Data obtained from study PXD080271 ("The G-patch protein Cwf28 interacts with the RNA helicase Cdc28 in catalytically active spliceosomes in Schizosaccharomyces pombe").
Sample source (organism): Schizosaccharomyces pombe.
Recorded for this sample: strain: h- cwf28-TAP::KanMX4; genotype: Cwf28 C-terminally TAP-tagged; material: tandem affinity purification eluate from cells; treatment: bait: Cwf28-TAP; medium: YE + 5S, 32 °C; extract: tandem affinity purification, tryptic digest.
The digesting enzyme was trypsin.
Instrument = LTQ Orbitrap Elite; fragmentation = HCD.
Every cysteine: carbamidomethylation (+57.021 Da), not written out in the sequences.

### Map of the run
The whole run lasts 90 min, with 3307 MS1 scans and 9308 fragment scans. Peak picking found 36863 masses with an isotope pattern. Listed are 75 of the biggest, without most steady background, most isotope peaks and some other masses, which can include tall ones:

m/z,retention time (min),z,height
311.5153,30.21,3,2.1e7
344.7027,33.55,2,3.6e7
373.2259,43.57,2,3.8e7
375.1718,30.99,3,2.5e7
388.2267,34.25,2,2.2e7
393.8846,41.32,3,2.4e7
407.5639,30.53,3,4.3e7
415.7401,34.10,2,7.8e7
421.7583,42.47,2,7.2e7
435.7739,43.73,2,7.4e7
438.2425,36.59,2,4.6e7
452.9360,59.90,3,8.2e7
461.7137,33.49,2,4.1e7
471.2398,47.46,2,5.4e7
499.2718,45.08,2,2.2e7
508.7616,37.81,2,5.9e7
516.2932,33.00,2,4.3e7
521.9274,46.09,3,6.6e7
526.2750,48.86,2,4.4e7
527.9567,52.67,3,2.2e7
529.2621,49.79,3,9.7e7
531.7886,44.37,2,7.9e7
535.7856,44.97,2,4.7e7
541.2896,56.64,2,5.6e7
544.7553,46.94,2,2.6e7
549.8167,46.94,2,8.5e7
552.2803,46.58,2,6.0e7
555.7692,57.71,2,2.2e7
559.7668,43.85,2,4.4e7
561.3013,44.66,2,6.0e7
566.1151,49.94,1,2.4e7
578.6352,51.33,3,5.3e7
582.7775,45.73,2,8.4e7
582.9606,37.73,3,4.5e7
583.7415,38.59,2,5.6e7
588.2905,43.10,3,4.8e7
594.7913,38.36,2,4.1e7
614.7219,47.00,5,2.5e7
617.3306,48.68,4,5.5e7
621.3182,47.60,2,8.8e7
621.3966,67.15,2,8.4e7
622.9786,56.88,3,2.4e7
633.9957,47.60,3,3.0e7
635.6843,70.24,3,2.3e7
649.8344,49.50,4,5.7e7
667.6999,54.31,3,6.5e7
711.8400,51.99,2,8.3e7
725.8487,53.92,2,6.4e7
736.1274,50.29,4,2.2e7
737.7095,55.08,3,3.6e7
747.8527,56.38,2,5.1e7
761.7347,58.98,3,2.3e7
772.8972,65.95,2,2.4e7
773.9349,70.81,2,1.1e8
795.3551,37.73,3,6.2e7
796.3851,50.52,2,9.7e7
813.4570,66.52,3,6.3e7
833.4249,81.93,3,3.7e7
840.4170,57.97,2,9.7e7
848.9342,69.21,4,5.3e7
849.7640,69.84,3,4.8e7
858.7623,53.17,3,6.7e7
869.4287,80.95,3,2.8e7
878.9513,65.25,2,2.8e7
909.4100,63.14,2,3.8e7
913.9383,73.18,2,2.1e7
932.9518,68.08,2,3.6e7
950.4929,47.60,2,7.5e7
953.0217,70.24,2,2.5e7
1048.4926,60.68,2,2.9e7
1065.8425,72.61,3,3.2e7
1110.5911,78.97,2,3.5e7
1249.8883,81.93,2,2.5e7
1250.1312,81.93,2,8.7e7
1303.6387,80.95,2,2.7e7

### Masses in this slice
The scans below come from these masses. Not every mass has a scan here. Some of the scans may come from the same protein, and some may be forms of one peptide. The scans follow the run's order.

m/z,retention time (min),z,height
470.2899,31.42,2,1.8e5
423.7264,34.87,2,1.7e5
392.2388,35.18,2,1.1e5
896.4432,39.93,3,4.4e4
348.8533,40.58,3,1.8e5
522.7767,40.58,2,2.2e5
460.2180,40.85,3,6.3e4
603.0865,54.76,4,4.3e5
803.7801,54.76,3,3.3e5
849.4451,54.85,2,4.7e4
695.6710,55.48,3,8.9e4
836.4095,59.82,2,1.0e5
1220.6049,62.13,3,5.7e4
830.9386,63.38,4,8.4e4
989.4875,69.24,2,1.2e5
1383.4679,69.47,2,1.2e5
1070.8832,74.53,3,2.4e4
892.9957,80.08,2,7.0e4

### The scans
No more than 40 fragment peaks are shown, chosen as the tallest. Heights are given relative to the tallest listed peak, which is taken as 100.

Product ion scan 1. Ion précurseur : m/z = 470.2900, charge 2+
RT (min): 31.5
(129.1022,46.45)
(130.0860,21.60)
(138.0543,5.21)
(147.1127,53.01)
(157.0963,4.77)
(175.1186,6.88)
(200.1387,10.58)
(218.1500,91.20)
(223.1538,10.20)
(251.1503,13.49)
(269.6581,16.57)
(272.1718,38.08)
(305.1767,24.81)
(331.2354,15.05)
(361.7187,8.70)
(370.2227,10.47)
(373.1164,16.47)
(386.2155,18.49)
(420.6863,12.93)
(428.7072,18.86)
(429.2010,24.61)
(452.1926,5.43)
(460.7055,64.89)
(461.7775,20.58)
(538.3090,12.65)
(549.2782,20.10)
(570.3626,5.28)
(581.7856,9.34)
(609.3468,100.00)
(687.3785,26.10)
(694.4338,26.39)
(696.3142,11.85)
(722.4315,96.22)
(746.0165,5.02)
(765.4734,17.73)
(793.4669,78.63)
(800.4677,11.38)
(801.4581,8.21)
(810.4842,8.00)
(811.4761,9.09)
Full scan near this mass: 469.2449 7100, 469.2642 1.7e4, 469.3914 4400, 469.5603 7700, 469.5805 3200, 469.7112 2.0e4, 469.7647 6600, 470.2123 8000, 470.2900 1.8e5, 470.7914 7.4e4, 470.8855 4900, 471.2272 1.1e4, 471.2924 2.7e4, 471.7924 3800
Candidate sequences:
- RVNPAAIAK 99%
Source protein: Small ribosomal subunit protein eS26A (rps2601, Q9UT56)
Marked peaks:
b6: 609.3468
b7: 722.4315
y2: 218.1500
b8: 793.4669
y1: 147.1127
y1-H2O: 129.1022
a7: 694.4338
b6(2+): 305.1767
y1-NH3: 130.0860
p-NH3(2+): 461.7775
a8: 765.4734
b5(2+): 269.6581
y3: 331.2354
b5: 538.3090
y2-H2O: 200.1387
b3: 370.2227
b7(2+): 361.7187
y6: 570.3626

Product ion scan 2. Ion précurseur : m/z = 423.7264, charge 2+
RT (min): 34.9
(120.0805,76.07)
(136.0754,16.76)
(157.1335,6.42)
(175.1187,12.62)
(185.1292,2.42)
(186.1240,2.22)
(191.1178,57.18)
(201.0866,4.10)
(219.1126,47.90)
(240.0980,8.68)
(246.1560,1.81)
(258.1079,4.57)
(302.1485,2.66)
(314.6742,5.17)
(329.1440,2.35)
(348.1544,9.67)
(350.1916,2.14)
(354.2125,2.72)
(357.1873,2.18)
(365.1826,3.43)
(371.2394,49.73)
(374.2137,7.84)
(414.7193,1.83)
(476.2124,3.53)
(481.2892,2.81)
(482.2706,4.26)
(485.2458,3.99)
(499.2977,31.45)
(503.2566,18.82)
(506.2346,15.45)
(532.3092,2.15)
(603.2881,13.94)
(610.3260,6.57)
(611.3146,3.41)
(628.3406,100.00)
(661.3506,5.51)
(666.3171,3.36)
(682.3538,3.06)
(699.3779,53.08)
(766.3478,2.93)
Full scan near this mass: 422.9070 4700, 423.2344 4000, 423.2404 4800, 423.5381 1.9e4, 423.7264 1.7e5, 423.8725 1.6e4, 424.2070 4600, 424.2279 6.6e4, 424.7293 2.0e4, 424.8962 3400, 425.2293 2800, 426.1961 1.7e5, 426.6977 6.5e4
Candidate sequences:
- FAEQPVR 99%
Source protein: Meiotically up-regulated protein C8C9.04 (SPAC8C9.04, O14273)
Marked peaks:
y5: 628.3406
Imm-F: 120.0805
a2: 191.1178
y6: 699.3779
y3: 371.2394
b2: 219.1126
y4: 499.2977
y1: 175.1187
b3: 348.1544
internal-EQ-H2O: 240.0980
y5-H2O: 610.3260
y5(2+): 314.6742
internal-EQ: 258.1079
y4-NH3: 482.2706
internal-AE: 201.0866
b4: 476.2124
y5-NH3: 611.3146
y6-NH3: 682.3538
y4-H2O: 481.2892
y3-NH3: 354.2125
internal-AEQ: 329.1440
y6(2+): 350.1916
p-H2O(2+): 414.7193
Likely interfering peptide: ARYDPYEQAR, 3+, precursor 423.54. Ions: y2 246.1560, y3 374.2137, y4 503.2566, b4 506.2346, b5 603.2881, y5 666.3171, b6 766.3478

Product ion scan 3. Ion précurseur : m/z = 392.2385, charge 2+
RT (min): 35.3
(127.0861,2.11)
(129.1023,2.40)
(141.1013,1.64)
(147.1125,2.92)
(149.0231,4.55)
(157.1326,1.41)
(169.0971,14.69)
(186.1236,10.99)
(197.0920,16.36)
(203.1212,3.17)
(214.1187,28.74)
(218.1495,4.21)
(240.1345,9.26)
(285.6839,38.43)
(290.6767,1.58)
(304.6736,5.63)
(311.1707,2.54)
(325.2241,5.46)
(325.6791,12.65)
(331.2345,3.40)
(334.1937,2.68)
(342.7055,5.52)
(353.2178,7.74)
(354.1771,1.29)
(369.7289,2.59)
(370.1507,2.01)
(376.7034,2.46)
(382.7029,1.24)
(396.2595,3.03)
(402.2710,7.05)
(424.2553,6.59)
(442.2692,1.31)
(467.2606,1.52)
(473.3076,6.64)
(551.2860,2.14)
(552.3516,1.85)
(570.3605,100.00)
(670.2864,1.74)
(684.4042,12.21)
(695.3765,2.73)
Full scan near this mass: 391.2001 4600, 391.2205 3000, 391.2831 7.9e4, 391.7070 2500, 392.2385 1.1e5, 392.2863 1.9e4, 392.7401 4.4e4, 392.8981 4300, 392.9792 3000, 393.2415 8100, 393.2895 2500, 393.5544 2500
Compared with scan 1, the neutral mass is about 156.10 Da lighter. Recurring here: scan 1's y1, y2, y3 and y6. Moved by the same mass: scan 1's b3 to 214.1187 (b2 here).
Candidate sequences:
- VNPAAIAK 99%
Source protein: Small ribosomal subunit protein eS26A (rps2601, Q9UT56)
Marked peaks:
y6: 570.3605
y6(2+): 285.6839
b2: 214.1187
b2-NH3: 197.0920
internal-PA: 169.0971
y7: 684.4042
a2: 186.1236
internal-PAA: 240.1345
internal-PAAI: 353.2178
y4: 402.2710
y5: 473.3076
internal-PAAIA: 424.2553
y7(2+): 342.7055
y2: 218.1495
y3: 331.2345
y1: 147.1125
y7-NH3(2+): 334.1937
b3: 311.1707
y1-H2O: 129.1023
internal-PA-CO: 141.1013
internal-NPAA: 354.1771

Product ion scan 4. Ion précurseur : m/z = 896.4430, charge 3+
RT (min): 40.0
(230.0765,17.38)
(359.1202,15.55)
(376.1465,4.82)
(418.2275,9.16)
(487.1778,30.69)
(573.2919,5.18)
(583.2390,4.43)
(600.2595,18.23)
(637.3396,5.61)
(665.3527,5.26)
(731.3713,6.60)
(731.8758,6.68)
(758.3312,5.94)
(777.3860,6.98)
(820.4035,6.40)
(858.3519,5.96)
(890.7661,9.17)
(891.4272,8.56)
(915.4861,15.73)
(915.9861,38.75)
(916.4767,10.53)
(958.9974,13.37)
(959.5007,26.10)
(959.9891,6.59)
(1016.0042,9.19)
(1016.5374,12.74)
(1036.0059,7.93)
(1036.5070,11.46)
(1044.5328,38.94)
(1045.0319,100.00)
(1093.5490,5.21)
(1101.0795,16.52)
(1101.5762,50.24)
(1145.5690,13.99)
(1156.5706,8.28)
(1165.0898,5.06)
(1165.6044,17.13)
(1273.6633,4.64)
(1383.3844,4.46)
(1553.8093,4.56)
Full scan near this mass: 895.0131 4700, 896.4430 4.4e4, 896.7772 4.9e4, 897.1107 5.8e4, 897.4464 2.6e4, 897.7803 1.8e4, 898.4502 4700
Candidate sequences:
- NDEQLGNSPASITSKPATTSAAQPSSK 99%
Source protein: Meiotically up-regulated protein C8C9.04 (SPAC8C9.04, O14273)
Marked peaks:
y22(2+): 1044.5328
b4: 487.1778
y20(2+)+i: 959.5007
b5: 600.2595
b2: 230.0765
y23(2+): 1101.0795
y19(2+): 915.4861
b3: 359.1202
y12: 1145.5690
y20(2+): 958.9974
b21(2+)+i: 1036.5070
y21(2+): 1016.0042
p-NH3(3+): 890.7661
y4: 418.2275
y24-NH3(2+): 1156.5706
b21(2+): 1036.0059
y15(2+)+i: 731.8758
y15(2+): 731.3713
b16(2+): 820.4035
b8: 858.3519
y13(2+): 637.3396
y12(2+): 573.2919
y24(2+): 1165.0898
y13: 1273.6633
b5-NH3: 583.2390

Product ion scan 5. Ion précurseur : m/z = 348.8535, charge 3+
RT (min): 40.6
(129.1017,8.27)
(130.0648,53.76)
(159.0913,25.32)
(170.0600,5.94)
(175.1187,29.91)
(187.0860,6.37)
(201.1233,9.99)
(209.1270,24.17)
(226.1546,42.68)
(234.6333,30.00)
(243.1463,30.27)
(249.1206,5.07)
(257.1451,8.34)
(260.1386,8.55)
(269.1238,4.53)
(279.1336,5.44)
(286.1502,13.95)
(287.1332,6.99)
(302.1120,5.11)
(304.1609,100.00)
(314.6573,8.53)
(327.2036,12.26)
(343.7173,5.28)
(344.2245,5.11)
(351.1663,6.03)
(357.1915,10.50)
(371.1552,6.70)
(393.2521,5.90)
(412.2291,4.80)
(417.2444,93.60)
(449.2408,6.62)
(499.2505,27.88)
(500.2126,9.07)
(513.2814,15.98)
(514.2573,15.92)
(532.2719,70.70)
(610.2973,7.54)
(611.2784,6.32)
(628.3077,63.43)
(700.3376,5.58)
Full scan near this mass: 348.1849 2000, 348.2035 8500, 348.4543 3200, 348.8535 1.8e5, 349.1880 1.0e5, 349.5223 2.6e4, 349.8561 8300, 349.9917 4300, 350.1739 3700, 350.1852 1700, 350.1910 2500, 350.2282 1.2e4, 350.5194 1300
Candidate sequences:
- KPTWDLER 99%
Source protein: Pre-mRNA-splicing factor cwf18 (cwf18, Q9UU80)
Marked peaks:
y2: 304.1609
y3: 417.2444
y4: 532.2719
b5: 628.3077
b2: 226.1546
y1: 175.1187
Imm-W: 159.0913
y3(2+): 209.1270
b4: 513.2814
y4-H2O: 514.2573
y2-H2O: 286.1502
b3: 327.2036
internal-PTWD: 500.2126
b5(2+): 314.6573
b4(2+): 257.1451
b5-H2O: 610.2973
y2-NH3: 287.1332
b5-NH3: 611.2784
y5-NH3(2+): 351.1663
y5-H2O: 700.3376
internal-WD: 302.1120

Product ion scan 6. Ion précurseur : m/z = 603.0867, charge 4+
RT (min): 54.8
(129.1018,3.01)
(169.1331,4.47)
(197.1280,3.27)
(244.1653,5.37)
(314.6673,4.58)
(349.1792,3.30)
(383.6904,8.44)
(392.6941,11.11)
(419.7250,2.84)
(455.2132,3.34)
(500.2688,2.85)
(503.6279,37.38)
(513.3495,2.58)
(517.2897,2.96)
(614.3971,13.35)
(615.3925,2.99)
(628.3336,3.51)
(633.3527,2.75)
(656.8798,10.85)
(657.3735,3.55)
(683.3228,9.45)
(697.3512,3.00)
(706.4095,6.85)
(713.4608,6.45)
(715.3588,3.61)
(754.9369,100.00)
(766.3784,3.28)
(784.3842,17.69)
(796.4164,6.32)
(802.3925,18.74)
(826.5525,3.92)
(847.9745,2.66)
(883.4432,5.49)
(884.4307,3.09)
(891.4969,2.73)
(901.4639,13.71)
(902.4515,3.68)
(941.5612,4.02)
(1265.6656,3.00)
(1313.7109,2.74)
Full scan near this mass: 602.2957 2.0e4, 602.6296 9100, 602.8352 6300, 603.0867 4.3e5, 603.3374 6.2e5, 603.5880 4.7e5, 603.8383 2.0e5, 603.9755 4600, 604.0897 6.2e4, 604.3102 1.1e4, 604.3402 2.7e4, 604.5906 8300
Candidate sequences:
- KIEEQSSVPVEELDLVTLRPK 99%
Source protein: Pre-mRNA-splicing factor cwf18 (cwf18, Q9UU80)
Marked peaks:
y13(2+): 754.9369
y13(3+): 503.6279
b7: 802.3925
b7-H2O: 784.3842
b8: 901.4639
y5: 614.3971
b7-H2O(2+): 392.6941
y11(2+): 656.8798
internal-PVEELD: 683.3228
y12(2+): 706.4095
y6: 713.4608
b8-H2O: 883.4432
y2: 244.1653
b5(2+): 314.6673
internal-VP-CO: 169.1331
y8: 941.5612
y7: 826.5525
b6: 715.3588
b5: 628.3336
internal-PVEE: 455.2132
b6-H2O(2+): 349.1792
internal-VP: 197.1280
b8-NH3: 884.4307
y1-H2O: 129.1018
b6-H2O: 697.3512
b4: 500.2688
y16(2+): 891.4969
y15(2+): 847.9745
y4: 513.3495

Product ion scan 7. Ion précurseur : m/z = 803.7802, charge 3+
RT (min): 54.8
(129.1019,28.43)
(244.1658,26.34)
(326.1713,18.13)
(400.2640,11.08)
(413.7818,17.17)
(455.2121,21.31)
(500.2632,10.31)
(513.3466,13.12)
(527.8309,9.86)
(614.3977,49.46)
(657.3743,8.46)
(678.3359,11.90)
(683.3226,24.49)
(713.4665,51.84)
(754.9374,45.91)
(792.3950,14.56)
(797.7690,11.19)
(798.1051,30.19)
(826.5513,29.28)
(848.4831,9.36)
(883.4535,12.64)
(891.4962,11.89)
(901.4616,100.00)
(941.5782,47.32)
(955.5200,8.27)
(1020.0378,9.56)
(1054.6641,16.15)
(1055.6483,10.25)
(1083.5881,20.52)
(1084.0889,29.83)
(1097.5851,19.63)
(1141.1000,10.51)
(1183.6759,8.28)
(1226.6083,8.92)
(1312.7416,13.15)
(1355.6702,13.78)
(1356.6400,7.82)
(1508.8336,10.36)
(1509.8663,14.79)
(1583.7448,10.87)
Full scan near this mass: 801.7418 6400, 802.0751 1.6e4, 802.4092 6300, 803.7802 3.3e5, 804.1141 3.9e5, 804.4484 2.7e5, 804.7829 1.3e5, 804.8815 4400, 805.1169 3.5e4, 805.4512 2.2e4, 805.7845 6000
Same neutral mass as scan 6, in a different charge state and at about the same time. The peaks in common include scan 6's y2, y4, y5, y6, y7, y8, y13(2+) and y16(2+).
Candidate sequences:
- KIEEQSSVPVEELDLVTLRPK 99%
Source protein: Pre-mRNA-splicing factor cwf18 (cwf18, Q9UU80)
Marked peaks:
b8: 901.4616
y6: 713.4665
y5: 614.3977
y8: 941.5782
y13(2+): 754.9374
p-NH3(3+): 798.1051
b19(2+)+i: 1084.0889
y7: 826.5513
y1-H2O: 129.1019
y2: 244.1658
internal-PVEELD: 683.3226
internal-PVEE: 455.2121
b19(2+): 1083.5881
b10: 1097.5851
internal-PVE: 326.1713
y7(2+): 413.7818
y9: 1054.6641
b14(2+): 792.3950
b12: 1355.6702
y11: 1312.7416
y4: 513.3466
b8-H2O: 883.4535
b12(2+): 678.3359
y16(2+): 891.4962
p-H2O(3+): 797.7690
y3: 400.2640
y20(2+): 1141.1000
b4: 500.2632
y9(2+): 527.8309
y18(2+): 1020.0378
b11: 1226.6083
y17(2+): 955.5200

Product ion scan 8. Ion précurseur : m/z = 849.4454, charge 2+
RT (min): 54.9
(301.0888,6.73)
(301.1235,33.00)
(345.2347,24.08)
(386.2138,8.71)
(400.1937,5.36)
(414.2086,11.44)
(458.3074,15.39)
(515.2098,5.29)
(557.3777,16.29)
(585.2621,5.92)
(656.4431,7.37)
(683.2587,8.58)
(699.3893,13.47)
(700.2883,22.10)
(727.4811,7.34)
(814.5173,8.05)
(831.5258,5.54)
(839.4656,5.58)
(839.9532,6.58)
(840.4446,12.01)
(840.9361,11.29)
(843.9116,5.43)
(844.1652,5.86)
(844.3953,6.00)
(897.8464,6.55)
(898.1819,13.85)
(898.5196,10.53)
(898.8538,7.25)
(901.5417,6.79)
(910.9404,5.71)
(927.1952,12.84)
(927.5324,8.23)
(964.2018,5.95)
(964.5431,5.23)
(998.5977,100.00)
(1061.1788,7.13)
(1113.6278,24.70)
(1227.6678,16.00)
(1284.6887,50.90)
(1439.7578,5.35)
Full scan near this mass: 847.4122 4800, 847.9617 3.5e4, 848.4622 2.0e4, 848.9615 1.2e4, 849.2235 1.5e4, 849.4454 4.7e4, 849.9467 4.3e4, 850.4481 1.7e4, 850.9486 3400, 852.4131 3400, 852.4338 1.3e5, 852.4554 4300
Candidate sequences:
- ANDLGNDPSSAVVIGIR 99%
Source protein: ATP-dependent 6-phosphofructokinase (pfk1, O42938)
Marked peaks:
y10: 998.5977
y13: 1284.6887
y11: 1113.6278
b7: 700.2883
y5: 557.3777
y12: 1227.6678
y4: 458.3074
y14(2+): 699.3893
p-H2O(2+): 840.4446
p-NH3(2+): 840.9361
b7-NH3: 683.2587
y8: 814.5173
y6: 656.4431
y7: 727.4811
y9: 901.5417
b6: 585.2621

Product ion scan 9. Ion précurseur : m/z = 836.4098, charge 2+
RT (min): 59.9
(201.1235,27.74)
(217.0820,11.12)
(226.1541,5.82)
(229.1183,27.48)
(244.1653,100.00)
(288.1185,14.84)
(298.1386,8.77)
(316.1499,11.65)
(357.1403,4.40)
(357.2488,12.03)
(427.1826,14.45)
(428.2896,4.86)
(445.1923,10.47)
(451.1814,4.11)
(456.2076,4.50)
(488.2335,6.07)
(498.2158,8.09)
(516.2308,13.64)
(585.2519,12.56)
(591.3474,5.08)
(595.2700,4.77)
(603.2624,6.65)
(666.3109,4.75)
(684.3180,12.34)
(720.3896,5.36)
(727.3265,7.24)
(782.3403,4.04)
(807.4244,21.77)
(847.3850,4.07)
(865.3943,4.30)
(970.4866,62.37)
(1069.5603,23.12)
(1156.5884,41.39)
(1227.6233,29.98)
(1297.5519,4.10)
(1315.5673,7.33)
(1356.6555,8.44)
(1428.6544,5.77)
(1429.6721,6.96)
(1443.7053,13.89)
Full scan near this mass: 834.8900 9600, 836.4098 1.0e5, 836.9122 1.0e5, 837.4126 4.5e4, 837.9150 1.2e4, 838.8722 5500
Candidate sequences:
- DLSEASVYSEYAIPK 99%
Source protein: Small ribosomal subunit protein eS26A (rps2601, Q9UT56)
Marked peaks:
y2: 244.1653
y8: 970.4866
y10: 1156.5884
y11: 1227.6233
a2: 201.1235
b2: 229.1183
y9: 1069.5603
y7: 807.4244
internal-SEA: 288.1185
b4-H2O: 427.1826
y13: 1443.7053
b5: 516.2308
b6-H2O: 585.2519
b7-H2O: 684.3180
y3: 357.2488
b3: 316.1499
internal-SE: 217.0820
b4: 445.1923
b3-H2O: 298.1386
y12: 1356.6555
b5-H2O: 498.2158
b12: 1315.5673
b6: 603.2624
a5: 488.2335
y2-H2O: 226.1541
b13: 1428.6544
y6: 720.3896
y5: 591.3474
y4: 428.2896
b8: 865.3943
internal-SEYA: 451.1814
b12-H2O: 1297.5519
b8-H2O: 847.3850

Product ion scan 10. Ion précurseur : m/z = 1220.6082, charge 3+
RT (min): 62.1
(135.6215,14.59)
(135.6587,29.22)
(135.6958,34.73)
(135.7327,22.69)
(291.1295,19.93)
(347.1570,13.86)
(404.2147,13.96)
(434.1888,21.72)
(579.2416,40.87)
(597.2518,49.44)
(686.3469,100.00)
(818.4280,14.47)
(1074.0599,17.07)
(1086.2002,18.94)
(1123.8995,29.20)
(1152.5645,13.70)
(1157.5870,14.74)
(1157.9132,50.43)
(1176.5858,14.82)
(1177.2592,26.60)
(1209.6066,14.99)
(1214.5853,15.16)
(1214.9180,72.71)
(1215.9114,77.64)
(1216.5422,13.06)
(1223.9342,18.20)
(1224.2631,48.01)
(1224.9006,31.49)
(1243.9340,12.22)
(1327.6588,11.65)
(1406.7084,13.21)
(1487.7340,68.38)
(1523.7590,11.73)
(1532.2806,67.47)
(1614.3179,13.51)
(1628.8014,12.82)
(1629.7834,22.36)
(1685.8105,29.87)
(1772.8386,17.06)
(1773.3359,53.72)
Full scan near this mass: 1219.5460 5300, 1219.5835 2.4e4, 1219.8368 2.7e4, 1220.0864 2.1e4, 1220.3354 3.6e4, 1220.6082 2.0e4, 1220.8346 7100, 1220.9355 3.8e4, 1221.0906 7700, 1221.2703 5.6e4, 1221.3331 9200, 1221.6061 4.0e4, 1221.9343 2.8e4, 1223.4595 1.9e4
Candidate sequences: no reliable match

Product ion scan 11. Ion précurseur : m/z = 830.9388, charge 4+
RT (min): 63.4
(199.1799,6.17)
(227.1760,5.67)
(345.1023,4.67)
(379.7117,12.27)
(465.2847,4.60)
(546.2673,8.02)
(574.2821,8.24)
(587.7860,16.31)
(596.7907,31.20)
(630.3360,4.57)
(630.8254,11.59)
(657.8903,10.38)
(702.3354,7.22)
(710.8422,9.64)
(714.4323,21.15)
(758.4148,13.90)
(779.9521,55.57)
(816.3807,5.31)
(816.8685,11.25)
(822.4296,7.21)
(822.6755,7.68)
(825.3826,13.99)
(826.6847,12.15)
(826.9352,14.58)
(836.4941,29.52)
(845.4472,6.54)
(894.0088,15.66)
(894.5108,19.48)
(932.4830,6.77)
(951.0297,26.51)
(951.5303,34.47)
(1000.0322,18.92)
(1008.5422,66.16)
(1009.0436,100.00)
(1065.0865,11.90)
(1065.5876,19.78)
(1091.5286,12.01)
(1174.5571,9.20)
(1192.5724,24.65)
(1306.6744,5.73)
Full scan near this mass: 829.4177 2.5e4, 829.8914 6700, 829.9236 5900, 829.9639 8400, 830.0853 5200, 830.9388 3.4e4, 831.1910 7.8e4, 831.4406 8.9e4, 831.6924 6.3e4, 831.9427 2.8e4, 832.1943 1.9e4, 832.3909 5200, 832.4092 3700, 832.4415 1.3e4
Candidate sequences: no peptide assigned

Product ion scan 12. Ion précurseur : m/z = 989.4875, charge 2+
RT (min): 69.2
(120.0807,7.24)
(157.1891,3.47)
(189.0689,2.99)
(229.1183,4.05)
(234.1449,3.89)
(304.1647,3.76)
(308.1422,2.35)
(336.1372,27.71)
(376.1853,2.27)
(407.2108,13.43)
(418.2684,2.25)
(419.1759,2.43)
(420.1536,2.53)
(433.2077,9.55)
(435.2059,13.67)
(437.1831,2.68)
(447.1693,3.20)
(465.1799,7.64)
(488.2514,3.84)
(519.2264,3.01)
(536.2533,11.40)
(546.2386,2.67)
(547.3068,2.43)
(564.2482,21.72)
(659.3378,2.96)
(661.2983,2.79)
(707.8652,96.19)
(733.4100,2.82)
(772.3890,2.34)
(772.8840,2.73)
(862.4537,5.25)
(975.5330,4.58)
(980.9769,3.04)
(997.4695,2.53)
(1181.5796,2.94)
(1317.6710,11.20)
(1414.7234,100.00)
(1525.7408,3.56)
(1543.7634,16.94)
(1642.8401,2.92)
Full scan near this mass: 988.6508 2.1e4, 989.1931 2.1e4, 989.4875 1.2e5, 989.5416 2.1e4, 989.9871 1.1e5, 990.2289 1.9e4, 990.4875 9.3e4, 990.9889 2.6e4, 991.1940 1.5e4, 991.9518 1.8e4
Candidate sequences:
- MGFVEPPNMIESVEALSK 99%
Source protein: Pre-mRNA-splicing factor cwf18 (cwf18, Q9UU80)
Marked peaks:
y13: 1414.7234
y13(2+): 707.8652
b3: 336.1372
b5: 564.2482
y14: 1543.7634
b4: 435.2059
a4: 407.2108
a5: 536.2533
y12: 1317.6710
internal-GFVE: 433.2077
Imm-F: 120.0807
y8: 862.4537
y9: 975.5330
internal-VE: 229.1183
y2: 234.1449
internal-GFV: 304.1647
y14-H2O: 1525.7408
p-NH3(2+): 980.9769
b2: 189.0689
y12(2+): 659.3378
y15: 1642.8401
y7: 733.4100
b6: 661.2983
y14(2+)+i: 772.8840
b5-H2O: 546.2386
y5: 547.3068
a3: 308.1422
y14(2+): 772.3890
internal-FVE: 376.1853
y4: 418.2684

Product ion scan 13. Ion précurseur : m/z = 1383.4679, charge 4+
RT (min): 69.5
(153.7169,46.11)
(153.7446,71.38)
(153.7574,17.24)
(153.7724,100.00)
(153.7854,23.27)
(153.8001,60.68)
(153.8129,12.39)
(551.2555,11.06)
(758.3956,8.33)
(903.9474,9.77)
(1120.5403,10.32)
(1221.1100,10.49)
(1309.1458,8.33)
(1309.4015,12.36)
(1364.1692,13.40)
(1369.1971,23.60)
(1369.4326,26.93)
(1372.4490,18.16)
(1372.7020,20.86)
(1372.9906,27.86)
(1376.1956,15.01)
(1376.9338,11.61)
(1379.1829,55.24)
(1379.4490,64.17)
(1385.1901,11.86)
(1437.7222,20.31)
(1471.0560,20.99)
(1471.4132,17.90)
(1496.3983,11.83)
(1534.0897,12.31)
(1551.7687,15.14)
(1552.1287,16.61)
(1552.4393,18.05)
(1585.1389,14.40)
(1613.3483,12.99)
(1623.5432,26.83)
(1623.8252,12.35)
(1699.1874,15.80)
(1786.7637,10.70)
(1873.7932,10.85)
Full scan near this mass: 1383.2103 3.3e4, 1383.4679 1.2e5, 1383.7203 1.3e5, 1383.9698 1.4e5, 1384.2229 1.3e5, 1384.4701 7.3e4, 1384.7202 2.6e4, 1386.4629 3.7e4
Candidate sequences: unidentified

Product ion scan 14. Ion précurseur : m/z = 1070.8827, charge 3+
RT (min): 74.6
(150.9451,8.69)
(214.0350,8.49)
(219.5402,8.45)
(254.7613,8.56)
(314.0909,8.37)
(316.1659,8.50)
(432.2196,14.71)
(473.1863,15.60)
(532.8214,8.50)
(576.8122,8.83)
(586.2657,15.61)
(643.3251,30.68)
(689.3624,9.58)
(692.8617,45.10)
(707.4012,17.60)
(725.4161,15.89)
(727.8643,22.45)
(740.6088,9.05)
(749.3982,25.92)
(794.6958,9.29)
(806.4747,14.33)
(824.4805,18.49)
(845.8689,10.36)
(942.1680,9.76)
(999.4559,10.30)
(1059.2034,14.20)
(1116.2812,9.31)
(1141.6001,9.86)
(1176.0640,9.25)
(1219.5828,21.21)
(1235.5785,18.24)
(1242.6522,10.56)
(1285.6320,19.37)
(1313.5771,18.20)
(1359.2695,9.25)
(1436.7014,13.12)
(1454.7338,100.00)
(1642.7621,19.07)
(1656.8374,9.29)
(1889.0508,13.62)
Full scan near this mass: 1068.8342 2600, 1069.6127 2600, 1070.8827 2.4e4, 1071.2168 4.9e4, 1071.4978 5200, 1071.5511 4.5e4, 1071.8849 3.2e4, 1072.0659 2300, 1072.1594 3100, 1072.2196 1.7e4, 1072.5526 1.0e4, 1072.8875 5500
Candidate sequences:
- MLATLQGVDAVDAVLASTPDTPSPMIAINGNK 60%
Source protein: ATP-dependent 6-phosphofructokinase (pfk1, O42938), if the peptide is right
Marked peaks:
y14: 1454.7338
y14(2+): 727.8643
b13: 1285.6320
y4: 432.2196
y14-H2O: 1436.7014
y12: 1242.6522
y11: 1141.6001
b3: 316.1659

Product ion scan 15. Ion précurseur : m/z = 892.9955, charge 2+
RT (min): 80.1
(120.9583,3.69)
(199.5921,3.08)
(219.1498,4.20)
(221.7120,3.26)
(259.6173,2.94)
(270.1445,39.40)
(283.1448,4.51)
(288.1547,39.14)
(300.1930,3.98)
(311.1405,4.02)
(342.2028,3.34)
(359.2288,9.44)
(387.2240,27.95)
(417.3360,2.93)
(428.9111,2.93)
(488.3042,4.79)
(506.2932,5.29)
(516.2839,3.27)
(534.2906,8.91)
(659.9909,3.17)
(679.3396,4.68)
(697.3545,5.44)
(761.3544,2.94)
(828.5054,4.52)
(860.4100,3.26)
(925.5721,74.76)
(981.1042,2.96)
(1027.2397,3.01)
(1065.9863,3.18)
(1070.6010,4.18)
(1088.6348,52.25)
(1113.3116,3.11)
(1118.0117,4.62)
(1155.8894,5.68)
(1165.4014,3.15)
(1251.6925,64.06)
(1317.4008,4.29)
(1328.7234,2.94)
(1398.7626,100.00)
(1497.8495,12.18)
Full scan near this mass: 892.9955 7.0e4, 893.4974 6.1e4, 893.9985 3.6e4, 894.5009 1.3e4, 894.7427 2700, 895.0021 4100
Candidate sequences:
- SSLVFYYPNLLDLLK 99%
Source protein: ATP-dependent 6-phosphofructokinase (pfk1, O42938)
Marked peaks:
y11: 1398.7626
y8: 925.5721
y10: 1251.6925
y9: 1088.6348
b3-H2O: 270.1445
b3: 288.1547
b4: 387.2240
y12: 1497.8495
a4: 359.2288
b5: 534.2906
b6: 697.3545
a5: 506.2932
y4: 488.3042
b6-H2O: 679.3396
y7: 828.5054
internal-FY-CO: 283.1448
internal-FY: 311.1405
internal-SLV: 300.1930
internal-LLD: 342.2028
b5-H2O: 516.2839
b7: 860.4100

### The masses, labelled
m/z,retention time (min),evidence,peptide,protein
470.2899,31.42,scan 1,RVNPAAIAK,rps2601
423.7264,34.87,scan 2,FAEQPVR,SPAC8C9.04
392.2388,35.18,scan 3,VNPAAIAK,rps2601
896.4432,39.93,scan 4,NDEQLGNSPASITSKPATTSAAQPSSK,SPAC8C9.04
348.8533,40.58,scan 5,KPTWDLER,cwf18
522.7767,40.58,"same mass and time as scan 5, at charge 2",KPTWDLER,cwf18
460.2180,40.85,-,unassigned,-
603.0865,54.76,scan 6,KIEEQSSVPVEELDLVTLRPK,cwf18
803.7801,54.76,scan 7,KIEEQSSVPVEELDLVTLRPK,cwf18
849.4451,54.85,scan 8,ANDLGNDPSSAVVIGIR,pfk1
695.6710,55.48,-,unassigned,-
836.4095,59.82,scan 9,DLSEASVYSEYAIPK,rps2601
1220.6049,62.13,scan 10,unassigned,-
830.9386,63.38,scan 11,unassigned,-
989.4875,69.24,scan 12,MGFVEPPNMIESVEALSK,cwf18
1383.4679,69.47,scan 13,unassigned,-
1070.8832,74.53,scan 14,MLATLQGVDAVDAVLASTPDTPSPMIAINGNK (uncertain),"pfk1, if the peptide is right"
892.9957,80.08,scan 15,SSLVFYYPNLLDLLK,pfk1

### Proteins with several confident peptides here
- Scans 1, 3 and 9: 3 peptides of Small ribosomal subunit protein eS26A (rps2601, Q9UT56). These scans cover residues 52-66 and 109-117 of its 120 residues.
- Scans 2 and 4: 2 peptides of Meiotically up-regulated protein C8C9.04 (SPAC8C9.04, O14273). These scans cover residues 190-216 and 381-387 of its 647 residues.
- Scans 5, 6, 7 and 12: 3 peptides of Pre-mRNA-splicing factor cwf18 (cwf18, Q9UU80). These scans cover residues 53-70 and 79-107 of its 142 residues.
- Scans 8 and 15: 2 peptides of ATP-dependent 6-phosphofructokinase (pfk1, O42938). These scans cover residues 98-112 and 880-896 of its 942 residues. Scan 14 may belong here too.